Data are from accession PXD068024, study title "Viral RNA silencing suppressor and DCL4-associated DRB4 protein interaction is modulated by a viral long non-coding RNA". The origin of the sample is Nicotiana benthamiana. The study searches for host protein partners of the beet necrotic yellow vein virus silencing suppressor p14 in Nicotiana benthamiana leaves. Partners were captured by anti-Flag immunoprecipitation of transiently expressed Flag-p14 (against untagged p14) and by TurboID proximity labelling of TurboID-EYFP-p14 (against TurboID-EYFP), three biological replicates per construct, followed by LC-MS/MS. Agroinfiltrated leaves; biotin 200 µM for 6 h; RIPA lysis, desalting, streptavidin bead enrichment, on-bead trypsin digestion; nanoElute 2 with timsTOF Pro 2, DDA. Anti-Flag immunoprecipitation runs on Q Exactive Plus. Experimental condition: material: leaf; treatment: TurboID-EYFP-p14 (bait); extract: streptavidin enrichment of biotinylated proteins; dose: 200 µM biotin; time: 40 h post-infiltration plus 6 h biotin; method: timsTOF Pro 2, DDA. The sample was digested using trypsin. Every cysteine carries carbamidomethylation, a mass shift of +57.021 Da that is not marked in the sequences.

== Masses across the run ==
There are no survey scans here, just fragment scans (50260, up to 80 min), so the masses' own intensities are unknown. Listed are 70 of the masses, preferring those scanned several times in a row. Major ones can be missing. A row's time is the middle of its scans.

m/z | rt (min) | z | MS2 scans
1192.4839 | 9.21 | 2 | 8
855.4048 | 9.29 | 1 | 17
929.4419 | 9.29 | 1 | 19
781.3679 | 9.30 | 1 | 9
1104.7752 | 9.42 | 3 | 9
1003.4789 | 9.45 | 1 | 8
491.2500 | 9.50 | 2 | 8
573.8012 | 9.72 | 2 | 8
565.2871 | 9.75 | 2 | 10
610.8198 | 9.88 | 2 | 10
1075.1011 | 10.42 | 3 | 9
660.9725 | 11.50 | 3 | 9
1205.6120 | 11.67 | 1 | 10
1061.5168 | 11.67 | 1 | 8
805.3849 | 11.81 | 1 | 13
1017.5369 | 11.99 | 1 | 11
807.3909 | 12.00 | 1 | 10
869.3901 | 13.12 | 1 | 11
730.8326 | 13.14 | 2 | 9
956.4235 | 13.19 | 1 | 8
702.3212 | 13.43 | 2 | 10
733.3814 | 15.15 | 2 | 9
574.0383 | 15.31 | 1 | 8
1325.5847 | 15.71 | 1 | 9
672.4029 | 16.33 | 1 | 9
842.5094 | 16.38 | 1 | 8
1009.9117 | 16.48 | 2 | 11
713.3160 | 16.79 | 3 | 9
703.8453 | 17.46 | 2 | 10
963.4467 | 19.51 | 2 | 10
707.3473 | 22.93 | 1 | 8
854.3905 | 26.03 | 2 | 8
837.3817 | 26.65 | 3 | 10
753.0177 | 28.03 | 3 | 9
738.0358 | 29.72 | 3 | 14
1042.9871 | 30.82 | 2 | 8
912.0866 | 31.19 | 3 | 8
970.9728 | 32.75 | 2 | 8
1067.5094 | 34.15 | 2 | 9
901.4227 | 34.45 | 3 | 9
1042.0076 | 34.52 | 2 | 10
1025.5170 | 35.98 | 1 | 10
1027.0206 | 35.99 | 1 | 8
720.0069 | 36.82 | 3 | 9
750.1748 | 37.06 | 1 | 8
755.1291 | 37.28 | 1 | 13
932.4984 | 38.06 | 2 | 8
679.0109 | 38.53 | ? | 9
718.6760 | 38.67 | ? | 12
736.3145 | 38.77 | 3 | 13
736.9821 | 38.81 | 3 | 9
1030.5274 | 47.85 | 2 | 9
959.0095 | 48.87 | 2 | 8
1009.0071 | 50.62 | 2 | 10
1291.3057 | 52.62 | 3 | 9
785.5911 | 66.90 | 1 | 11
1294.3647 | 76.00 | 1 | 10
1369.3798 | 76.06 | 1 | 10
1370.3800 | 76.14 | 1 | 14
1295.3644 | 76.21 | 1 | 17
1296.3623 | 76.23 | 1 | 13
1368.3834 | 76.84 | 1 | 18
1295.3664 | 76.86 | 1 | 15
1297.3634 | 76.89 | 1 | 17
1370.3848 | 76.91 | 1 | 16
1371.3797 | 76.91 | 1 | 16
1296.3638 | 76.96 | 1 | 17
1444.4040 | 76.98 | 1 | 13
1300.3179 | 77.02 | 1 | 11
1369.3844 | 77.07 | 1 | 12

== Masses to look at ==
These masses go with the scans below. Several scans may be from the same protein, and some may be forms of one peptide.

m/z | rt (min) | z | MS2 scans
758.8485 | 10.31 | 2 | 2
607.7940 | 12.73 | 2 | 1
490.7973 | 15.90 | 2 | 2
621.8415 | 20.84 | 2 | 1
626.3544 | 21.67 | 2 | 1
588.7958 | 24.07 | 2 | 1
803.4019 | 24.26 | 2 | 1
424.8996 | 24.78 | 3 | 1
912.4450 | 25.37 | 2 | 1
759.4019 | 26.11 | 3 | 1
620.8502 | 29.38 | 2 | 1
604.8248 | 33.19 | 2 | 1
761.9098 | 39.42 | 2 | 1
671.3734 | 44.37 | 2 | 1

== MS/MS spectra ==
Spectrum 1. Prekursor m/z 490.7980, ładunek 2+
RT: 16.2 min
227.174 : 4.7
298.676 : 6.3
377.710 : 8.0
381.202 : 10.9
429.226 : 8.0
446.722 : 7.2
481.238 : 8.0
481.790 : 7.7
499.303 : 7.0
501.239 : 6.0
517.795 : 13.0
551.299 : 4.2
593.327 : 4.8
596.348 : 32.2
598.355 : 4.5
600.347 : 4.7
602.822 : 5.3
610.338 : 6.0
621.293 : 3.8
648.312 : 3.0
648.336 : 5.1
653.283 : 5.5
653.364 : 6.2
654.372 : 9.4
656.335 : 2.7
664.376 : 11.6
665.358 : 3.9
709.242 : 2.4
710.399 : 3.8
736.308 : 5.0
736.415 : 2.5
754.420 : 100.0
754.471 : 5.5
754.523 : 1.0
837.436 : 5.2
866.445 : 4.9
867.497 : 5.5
Explained peaks:
b2: 227.174
y5^2+: 298.676
y7^2+: 377.710
prec-H2O^2+: 481.790
y4: 499.303
b6-NH3: 593.327
y5: 596.348
y6: 653.364
y7-H2O: 736.415
y7: 754.420
y8: 867.497
Top hit: LITGPQVPR (firm, 99%)
From: Protein FAM63B (LOC104222487, A0A1U7WCS4, Nicotiana sylvestris)

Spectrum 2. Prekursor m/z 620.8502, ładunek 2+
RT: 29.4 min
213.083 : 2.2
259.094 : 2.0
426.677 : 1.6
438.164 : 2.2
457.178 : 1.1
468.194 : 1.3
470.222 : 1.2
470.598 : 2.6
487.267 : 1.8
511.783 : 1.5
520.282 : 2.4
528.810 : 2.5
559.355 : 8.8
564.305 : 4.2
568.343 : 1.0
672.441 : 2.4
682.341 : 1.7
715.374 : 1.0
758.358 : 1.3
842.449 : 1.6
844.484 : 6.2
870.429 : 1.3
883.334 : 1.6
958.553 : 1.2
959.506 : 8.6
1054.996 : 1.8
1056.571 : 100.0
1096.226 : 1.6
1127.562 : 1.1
Explained peaks:
y10-NH3^2+: 520.282
y5: 559.355
y11^2+: 564.305
y6: 672.441
b7: 682.341
y8: 844.484
y9: 959.506
y10: 1056.571
Top hit: LAPDGDIITLGR (firm, 99%)
From: Probable carotenoid cleavage dioxygenase 4, chloroplastic (LOC104228039, A0A1U7WJ98, Nicotiana sylvestris)

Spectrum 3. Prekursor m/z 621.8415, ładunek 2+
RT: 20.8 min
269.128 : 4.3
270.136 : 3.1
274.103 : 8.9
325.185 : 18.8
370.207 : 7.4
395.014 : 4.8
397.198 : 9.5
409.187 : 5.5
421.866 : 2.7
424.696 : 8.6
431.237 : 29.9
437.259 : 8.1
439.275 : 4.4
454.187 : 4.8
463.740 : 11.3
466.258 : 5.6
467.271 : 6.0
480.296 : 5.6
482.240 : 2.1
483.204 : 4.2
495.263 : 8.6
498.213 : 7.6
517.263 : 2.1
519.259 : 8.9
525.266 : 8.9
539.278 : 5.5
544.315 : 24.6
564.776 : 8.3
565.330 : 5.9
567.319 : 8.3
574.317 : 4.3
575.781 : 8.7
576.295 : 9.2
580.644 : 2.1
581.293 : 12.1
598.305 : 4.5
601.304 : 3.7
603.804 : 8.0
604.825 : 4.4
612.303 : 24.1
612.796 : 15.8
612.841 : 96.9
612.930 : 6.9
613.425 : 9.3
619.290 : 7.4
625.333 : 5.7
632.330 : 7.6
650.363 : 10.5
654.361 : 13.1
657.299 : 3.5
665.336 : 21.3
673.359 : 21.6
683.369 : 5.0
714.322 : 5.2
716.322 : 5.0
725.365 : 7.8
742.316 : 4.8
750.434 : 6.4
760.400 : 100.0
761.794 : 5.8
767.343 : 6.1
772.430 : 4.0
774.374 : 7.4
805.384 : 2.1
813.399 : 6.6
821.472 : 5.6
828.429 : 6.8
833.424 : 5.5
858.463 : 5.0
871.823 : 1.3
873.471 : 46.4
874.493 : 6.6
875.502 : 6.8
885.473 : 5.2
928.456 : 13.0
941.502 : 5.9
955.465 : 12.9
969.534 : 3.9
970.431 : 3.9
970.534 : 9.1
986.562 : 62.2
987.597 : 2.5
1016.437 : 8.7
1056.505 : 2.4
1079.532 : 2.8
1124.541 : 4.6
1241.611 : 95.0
Explained peaks:
b3: 370.207
y3: 431.237
b4-NH3: 466.258
y4: 544.315
prec-H2O^2+: 612.841
y5: 673.359
y6: 760.400
y7: 873.471
y8-NH3: 969.534
y8: 986.562
Top hit: QQILSELQQR (firm, 99%)
From: GYF domain-containing protein (LOC107800880, A0A1S4ASR0, Nicotiana tabacum)

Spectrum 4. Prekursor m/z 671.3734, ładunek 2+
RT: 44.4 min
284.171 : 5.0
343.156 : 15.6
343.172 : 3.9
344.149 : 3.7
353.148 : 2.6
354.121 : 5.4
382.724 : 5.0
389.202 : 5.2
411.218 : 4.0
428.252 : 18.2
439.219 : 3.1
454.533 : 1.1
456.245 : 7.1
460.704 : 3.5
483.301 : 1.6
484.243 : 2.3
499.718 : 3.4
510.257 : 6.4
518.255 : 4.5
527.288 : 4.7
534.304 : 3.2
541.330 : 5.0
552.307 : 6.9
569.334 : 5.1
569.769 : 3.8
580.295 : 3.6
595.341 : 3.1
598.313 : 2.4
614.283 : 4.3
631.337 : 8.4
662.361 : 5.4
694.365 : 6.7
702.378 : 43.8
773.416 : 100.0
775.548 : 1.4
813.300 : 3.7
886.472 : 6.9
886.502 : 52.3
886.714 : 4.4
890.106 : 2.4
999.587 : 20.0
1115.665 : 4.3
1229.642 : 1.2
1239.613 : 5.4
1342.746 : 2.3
Explained peaks:
b3: 343.156
a4: 428.252
b4-NH3: 439.219
b4: 456.245
y4: 518.255
b5-NH3: 552.307
b5: 569.334
y5: 631.337
prec-H2O^2+: 662.361
b7-NH3: 694.365
y6: 702.378
y7: 773.416
y8: 886.502
y9: 999.587
Top hit: LDNLIAAIEDVR (firm, 99%)
From: Thioredoxin F-type, chloroplastic-like (LOC104233170, A0A1U7X1V1, Nicotiana sylvestris)

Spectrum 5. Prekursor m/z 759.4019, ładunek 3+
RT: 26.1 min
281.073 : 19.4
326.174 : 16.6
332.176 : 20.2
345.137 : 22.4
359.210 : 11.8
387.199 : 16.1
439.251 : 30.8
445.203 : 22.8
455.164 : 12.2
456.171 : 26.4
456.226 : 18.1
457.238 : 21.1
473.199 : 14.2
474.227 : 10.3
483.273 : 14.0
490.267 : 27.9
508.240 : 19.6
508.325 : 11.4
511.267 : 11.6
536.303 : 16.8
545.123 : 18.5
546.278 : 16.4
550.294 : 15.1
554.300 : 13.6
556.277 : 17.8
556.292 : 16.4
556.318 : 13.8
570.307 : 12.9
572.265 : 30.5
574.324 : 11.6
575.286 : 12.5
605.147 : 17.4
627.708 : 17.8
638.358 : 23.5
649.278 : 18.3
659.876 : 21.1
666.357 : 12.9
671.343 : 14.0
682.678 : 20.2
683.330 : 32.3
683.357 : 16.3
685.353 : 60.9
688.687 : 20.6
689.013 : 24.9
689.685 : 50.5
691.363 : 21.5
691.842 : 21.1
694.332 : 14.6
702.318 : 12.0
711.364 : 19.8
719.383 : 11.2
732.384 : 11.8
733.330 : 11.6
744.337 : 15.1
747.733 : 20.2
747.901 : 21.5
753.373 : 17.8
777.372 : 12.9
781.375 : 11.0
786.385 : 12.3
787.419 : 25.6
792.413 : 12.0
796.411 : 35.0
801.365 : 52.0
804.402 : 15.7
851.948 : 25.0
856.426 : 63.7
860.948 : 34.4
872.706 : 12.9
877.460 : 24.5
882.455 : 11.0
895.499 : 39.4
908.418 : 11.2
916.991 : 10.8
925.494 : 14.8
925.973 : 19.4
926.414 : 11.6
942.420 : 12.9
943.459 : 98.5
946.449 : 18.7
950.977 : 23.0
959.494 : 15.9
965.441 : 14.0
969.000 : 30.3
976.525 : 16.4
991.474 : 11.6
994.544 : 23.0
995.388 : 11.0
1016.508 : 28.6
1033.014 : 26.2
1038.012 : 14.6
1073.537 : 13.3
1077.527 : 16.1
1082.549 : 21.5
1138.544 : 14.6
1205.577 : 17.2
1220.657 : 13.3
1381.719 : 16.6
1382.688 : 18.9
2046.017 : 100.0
Explained peaks:
internal PEV: 326.174
internal QSQE: 473.199
b5: 556.318
y6: 570.307
y7: 671.343
b6: 685.353
y20^3+: 688.687
y14^2+: 691.363
y15^2+: 747.901
y16-H2O^2+: 787.419
y16^2+: 796.411
y17-H2O^2+: 851.948
y9: 856.426
y17^2+: 860.948
b8: 895.499
y10: 943.459
y19-H2O^2+: 959.494
y21-NH3^2+: 1073.537
b11: 1220.657
y14: 1381.719
y20-H2O: 2046.017
Top hit: IVQSQEPLPEVLSANTGAGTHK (good, 90%)
From: Pentatricopeptide repeat-containing protein At5g46580, chloroplastic (LOC104234065, A0A1U7XHB9, Nicotiana sylvestris)

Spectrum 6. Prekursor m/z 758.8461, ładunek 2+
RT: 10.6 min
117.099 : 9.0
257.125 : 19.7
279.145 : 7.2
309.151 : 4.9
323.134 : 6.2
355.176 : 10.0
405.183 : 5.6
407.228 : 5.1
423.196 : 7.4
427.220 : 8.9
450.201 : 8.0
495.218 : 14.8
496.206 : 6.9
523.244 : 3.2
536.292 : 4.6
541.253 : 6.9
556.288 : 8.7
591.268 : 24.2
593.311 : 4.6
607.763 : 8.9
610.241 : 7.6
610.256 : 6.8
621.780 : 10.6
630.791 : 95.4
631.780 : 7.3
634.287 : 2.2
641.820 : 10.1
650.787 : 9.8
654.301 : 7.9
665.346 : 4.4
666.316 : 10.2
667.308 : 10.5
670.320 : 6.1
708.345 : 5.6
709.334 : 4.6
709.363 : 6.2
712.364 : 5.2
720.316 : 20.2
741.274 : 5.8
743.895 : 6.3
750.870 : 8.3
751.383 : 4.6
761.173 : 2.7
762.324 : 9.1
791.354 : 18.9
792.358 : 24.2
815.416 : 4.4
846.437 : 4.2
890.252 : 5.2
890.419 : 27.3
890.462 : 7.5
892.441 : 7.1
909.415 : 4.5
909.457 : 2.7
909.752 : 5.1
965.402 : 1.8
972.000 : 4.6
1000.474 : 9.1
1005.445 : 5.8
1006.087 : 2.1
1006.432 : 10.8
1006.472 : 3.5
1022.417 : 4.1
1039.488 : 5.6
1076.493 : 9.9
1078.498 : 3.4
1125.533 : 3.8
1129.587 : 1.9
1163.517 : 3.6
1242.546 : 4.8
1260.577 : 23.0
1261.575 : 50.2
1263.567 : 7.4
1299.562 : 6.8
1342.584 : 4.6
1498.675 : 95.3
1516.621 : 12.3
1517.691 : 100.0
Explained peaks:
b3: 257.125
b5-H2O: 423.196
b6-NH3: 495.218
b7-NH3: 610.241
y12-H2O^2+: 621.780
y12^2+: 630.791
y13^2+: 666.316
b8-H2O: 708.345
y7: 791.354
y8: 890.419
y9: 1005.445
y10: 1076.493
y11: 1163.517
y12-H2O: 1242.546
y12: 1260.577
b14: 1342.584
Top hit: QGAPSADVTEEAADR (firm, 99%)
From: GYF domain-containing protein (LOC107800880, A0A1S4ASR0, Nicotiana tabacum)

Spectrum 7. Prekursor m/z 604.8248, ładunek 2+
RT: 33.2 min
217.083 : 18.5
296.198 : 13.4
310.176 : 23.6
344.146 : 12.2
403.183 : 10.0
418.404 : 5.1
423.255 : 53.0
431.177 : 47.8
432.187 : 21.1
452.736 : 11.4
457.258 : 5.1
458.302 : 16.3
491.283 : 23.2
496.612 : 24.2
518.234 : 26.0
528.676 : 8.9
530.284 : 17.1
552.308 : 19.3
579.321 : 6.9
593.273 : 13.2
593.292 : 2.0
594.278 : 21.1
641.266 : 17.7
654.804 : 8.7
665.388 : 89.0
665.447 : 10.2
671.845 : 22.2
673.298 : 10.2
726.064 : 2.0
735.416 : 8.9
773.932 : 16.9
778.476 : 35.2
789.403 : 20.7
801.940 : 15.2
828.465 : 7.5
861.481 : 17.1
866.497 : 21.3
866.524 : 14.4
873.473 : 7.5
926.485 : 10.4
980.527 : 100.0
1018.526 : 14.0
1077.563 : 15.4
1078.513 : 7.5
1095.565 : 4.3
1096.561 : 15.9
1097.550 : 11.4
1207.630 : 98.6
Explained peaks:
y2: 310.176
b3: 344.146
a4: 403.183
y3: 423.255
b4: 431.177
y4: 552.308
y5: 665.388
y6: 778.476
y8: 980.527
y9-H2O: 1077.563
y9-NH3: 1078.513
y9: 1095.565
Top hit: LDDSIIELYK (firm, 99%)
From: Bystin isoform X1 (LOC104245165, A0A1U7Y7E8, Nicotiana sylvestris)

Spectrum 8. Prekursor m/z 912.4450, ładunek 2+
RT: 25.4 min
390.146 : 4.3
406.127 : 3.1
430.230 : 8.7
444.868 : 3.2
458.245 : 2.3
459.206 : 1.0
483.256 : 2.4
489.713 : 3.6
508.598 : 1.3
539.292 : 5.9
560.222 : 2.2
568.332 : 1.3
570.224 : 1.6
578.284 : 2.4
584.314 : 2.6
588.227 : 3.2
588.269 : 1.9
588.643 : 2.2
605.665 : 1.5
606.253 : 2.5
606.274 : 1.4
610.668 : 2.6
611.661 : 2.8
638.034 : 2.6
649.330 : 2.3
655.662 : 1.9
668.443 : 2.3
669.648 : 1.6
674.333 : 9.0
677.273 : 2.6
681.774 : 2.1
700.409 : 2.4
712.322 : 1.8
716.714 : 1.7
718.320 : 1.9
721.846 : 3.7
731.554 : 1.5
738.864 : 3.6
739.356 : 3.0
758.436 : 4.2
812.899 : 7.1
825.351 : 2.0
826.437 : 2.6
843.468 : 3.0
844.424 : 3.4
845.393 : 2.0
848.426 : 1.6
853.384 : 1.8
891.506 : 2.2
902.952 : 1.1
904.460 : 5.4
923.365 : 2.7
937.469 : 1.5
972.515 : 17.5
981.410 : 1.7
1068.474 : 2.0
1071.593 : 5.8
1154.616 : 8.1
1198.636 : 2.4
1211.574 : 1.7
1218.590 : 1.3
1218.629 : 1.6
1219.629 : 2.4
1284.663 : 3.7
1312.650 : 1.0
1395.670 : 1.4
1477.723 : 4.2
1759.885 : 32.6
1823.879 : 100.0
Explained peaks:
y4: 430.230
a5: 578.284
b5-H2O: 588.269
b5: 606.274
y12^2+: 674.333
y13^2+: 738.864
y8-NH3: 826.437
y8: 843.468
y9: 972.515
b8: 981.410
b9: 1068.474
y10: 1071.593
y11-CH4SO: 1154.616
y11: 1218.629
y11 M+1: 1219.629
prec: 1823.879
Top hit: SLFEEM[Oxidation]VESGLRPDAK (firm, 99%)
From: Pentatricopeptide repeat-containing protein At5g46580, chloroplastic (LOC104234065, A0A1U7XHB9, Nicotiana sylvestris)

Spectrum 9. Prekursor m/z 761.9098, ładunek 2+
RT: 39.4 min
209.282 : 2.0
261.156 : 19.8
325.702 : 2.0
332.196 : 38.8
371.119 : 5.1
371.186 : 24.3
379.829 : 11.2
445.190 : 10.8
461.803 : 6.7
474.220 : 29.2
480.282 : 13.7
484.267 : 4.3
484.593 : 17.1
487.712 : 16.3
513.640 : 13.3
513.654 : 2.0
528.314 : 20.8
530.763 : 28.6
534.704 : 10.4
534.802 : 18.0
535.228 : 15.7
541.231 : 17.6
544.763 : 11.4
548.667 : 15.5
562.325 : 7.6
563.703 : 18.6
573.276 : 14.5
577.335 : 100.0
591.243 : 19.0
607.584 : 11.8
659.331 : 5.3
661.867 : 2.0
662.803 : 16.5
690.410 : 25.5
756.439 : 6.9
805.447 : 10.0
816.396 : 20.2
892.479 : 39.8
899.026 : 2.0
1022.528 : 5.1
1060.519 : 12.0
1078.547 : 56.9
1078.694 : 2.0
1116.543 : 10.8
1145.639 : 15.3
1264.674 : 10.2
Explained peaks:
b2: 261.156
b3: 332.196
internal ESDL: 445.190
y4: 480.282
y10-H2O^2+: 530.763
y5: 577.335
y6: 690.410
y7: 805.447
y8: 892.479
y10-H2O: 1060.519
y10: 1078.547
Top hit: LFALGESDLPYAVK (firm, 99%)
From: Probable carotenoid cleavage dioxygenase 4, chloroplastic (LOC104228039, A0A1U7WJ98, Nicotiana sylvestris)

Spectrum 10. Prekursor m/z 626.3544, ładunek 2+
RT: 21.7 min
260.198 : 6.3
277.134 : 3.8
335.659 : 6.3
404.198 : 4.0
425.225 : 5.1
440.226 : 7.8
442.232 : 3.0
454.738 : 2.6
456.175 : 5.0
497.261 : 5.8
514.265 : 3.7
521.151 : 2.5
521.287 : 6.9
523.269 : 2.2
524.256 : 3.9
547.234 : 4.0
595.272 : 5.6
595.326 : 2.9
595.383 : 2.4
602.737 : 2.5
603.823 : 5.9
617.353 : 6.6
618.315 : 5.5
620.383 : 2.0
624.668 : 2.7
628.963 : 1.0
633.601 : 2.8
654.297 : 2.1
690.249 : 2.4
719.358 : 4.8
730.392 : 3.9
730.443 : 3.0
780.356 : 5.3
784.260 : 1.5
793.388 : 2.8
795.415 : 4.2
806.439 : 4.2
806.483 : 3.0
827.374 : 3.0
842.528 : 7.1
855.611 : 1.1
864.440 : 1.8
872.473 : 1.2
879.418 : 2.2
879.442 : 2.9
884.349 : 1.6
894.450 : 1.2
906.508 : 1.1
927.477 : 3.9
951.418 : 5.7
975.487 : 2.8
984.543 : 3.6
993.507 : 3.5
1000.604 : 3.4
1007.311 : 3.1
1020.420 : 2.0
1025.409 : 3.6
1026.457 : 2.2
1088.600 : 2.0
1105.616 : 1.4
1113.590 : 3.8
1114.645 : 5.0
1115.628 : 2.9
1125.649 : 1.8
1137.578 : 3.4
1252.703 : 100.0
Explained peaks:
y2: 260.198
b8^2+: 440.226
b5: 523.269
prec-H2O^2+: 617.353
b7: 780.356
y7: 842.528
b8: 879.442
b9-NH3: 975.487
y9: 1000.604
b10: 1105.616
y10: 1114.645
Top hit: HNSALEQVLIK (firm, 99%)
From: GYF domain-containing protein (LOC107800880, A0A1S4ASR0, Nicotiana tabacum)

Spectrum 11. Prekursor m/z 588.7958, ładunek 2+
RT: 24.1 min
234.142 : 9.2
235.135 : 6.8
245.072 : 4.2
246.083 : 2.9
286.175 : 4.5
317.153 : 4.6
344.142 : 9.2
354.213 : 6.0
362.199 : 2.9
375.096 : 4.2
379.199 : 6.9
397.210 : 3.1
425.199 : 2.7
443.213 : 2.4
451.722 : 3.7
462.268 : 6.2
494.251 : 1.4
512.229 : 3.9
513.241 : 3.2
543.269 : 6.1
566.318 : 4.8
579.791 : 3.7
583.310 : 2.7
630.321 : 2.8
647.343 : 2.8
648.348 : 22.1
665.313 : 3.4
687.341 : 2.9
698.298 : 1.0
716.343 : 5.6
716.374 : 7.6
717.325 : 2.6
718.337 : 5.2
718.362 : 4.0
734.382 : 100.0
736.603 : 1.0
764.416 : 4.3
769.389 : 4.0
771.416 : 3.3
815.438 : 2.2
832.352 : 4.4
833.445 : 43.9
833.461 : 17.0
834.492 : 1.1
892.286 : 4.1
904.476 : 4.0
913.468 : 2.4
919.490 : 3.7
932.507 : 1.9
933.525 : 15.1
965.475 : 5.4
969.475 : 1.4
Explained peaks:
y2: 234.142
b2: 245.072
internal VVS: 286.175
b3: 344.142
y3: 362.199
b4-H2O: 425.199
b4: 443.213
b5-H2O: 512.229
prec-H2O^2+: 579.791
y5-NH3: 630.321
y5: 647.343
b6-H2O: 698.298
y6-H2O: 716.374
y6: 734.382
y7-H2O: 815.438
y7: 833.445
y8: 932.507
Top hit: EDVVSWVQSK (firm, 99%)
From: Pentatricopeptide repeat-containing protein At5g46580, chloroplastic (LOC104234065, A0A1U7XHB9, Nicotiana sylvestris)

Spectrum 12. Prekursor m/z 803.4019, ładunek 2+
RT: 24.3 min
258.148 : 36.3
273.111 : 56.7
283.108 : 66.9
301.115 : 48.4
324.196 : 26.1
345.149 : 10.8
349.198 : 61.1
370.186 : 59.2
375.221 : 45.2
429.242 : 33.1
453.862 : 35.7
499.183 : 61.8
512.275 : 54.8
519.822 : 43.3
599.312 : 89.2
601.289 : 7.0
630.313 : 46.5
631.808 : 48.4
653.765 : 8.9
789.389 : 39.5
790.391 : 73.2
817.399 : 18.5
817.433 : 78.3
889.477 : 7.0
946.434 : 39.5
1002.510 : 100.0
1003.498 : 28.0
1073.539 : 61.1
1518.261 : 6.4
Explained peaks:
y2-H2O: 258.148
b3-H2O: 345.149
y3: 375.221
y4: 512.275
y5: 599.312
b8: 789.389
y7: 817.433
y9: 1002.510
y10: 1073.539
Top hit: FSQGLANAFASHVEK (good, 90%)
From: Pentatricopeptide repeat-containing protein At5g46580, chloroplastic (LOC104234065, A0A1U7XHB9, Nicotiana sylvestris)

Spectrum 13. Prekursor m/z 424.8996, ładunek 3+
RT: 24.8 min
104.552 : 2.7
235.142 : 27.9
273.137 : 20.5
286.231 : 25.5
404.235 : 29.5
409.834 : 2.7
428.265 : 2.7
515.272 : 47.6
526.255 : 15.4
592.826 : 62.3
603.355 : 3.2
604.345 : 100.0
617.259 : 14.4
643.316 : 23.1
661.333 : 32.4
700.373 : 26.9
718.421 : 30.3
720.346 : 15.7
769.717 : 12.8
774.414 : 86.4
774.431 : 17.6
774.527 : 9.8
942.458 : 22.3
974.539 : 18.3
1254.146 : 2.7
Explained peaks: no ion series assigned
Top hit: no peptide assigned

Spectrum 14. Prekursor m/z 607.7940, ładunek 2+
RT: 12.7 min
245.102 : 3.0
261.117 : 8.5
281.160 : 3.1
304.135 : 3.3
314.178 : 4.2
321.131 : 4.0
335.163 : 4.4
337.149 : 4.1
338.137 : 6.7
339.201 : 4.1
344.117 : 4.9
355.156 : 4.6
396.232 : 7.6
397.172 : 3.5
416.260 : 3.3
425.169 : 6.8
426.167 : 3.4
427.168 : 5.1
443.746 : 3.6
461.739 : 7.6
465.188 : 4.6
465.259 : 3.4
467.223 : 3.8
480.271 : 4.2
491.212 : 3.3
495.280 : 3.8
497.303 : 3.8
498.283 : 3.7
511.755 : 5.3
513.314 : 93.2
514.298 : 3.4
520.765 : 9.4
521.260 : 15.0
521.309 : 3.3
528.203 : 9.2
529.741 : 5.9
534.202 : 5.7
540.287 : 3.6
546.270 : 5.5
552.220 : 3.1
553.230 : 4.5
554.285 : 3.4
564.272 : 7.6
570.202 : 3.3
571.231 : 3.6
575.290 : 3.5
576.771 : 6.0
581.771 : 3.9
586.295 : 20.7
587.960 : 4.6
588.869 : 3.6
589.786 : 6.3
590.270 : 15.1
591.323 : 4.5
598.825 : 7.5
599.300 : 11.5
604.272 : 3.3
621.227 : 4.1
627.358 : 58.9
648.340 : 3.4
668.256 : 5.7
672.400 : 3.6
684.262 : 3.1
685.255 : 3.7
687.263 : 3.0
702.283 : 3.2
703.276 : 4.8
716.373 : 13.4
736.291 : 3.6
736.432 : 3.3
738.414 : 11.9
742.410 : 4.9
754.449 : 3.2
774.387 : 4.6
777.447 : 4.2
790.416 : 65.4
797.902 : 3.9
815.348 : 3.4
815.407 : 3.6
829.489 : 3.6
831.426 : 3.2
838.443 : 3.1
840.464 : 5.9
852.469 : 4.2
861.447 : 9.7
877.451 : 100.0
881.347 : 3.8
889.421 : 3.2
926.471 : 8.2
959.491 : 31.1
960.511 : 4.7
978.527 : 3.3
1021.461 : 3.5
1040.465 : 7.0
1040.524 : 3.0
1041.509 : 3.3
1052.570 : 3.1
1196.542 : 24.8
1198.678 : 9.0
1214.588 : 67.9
Explained peaks:
y5^2+: 314.178
b3: 338.137
internal PQI: 339.201
a4: 397.172
y3: 416.260
b4: 425.169
y8-H2O^2+: 511.755
y4: 513.314
y8^2+: 520.765
y9^2+: 564.272
y5: 627.358
b6-H2O: 684.262
b6-NH3: 685.255
b6: 702.283
y6: 790.416
y7: 877.451
b9: 1040.465
y8: 1040.524
Top hit: SSYSYNPQIR (firm, 99%)
From: Pentatricopeptide repeat-containing protein At5g46580, chloroplastic (LOC104234065, A0A1U7XHB9, Nicotiana sylvestris)

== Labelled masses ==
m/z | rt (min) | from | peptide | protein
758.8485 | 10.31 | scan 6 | QGAPSADVTEEAADR | GYF domain-containing protein (A0A1S4ASR0)
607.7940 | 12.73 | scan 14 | SSYSYNPQIR | Pentatricopeptide repeat-containing protein At5g46580, chloroplastic (A0A1U7XHB9)
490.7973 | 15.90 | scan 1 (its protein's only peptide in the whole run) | LITGPQVPR | Protein FAM63B (A0A1U7WCS4) (rests on one peptide)
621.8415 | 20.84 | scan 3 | QQILSELQQR | GYF domain-containing protein (A0A1S4ASR0)
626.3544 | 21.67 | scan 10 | HNSALEQVLIK | GYF domain-containing protein (A0A1S4ASR0)
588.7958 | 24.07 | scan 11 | EDVVSWVQSK | Pentatricopeptide repeat-containing protein At5g46580, chloroplastic (A0A1U7XHB9)
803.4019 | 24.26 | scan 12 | FSQGLANAFASHVEK | Pentatricopeptide repeat-containing protein At5g46580, chloroplastic (A0A1U7XHB9)
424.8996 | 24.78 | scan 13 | unknown | -
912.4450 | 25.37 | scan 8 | SLFEEM[Oxidation]VESGLRPDAK | Pentatricopeptide repeat-containing protein At5g46580, chloroplastic (A0A1U7XHB9)
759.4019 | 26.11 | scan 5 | IVQSQEPLPEVLSANTGAGTHK | Pentatricopeptide repeat-containing protein At5g46580, chloroplastic (A0A1U7XHB9)
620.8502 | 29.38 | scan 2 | LAPDGDIITLGR | Probable carotenoid cleavage dioxygenase 4, chloroplastic (A0A1U7WJ98)
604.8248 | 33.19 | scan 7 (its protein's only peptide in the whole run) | LDDSIIELYK | Bystin isoform X1 (A0A1U7Y7E8) (rests on one peptide)
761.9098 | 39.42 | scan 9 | LFALGESDLPYAVK | Probable carotenoid cleavage dioxygenase 4, chloroplastic (A0A1U7WJ98)
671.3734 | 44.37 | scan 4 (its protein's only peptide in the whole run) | LDNLIAAIEDVR | Thioredoxin F-type, chloroplastic-like (A0A1U7X1V1) (rests on one peptide)

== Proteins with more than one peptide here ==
- Scans 2 and 9: 2 peptides of Probable carotenoid cleavage dioxygenase 4, chloroplastic (LOC104228039, A0A1U7WJ98, Nicotiana sylvestris). These scans cover residues 254-279 of its 600 residues.
- Scans 3, 6 and 10: 3 peptides of GYF domain-containing protein (LOC107800880, A0A1S4ASR0, Nicotiana tabacum). These scans cover residues 367-381 and 926-946 of its 1550 residues.
- Scans 5, 8, 11, 12 and 14: 5 peptides of Pentatricopeptide repeat-containing protein At5g46580, chloroplastic (LOC104234065, A0A1U7XHB9, Nicotiana sylvestris). These scans cover residues 111-120, 346-361, 636-672 and 692-701 of its 706 residues.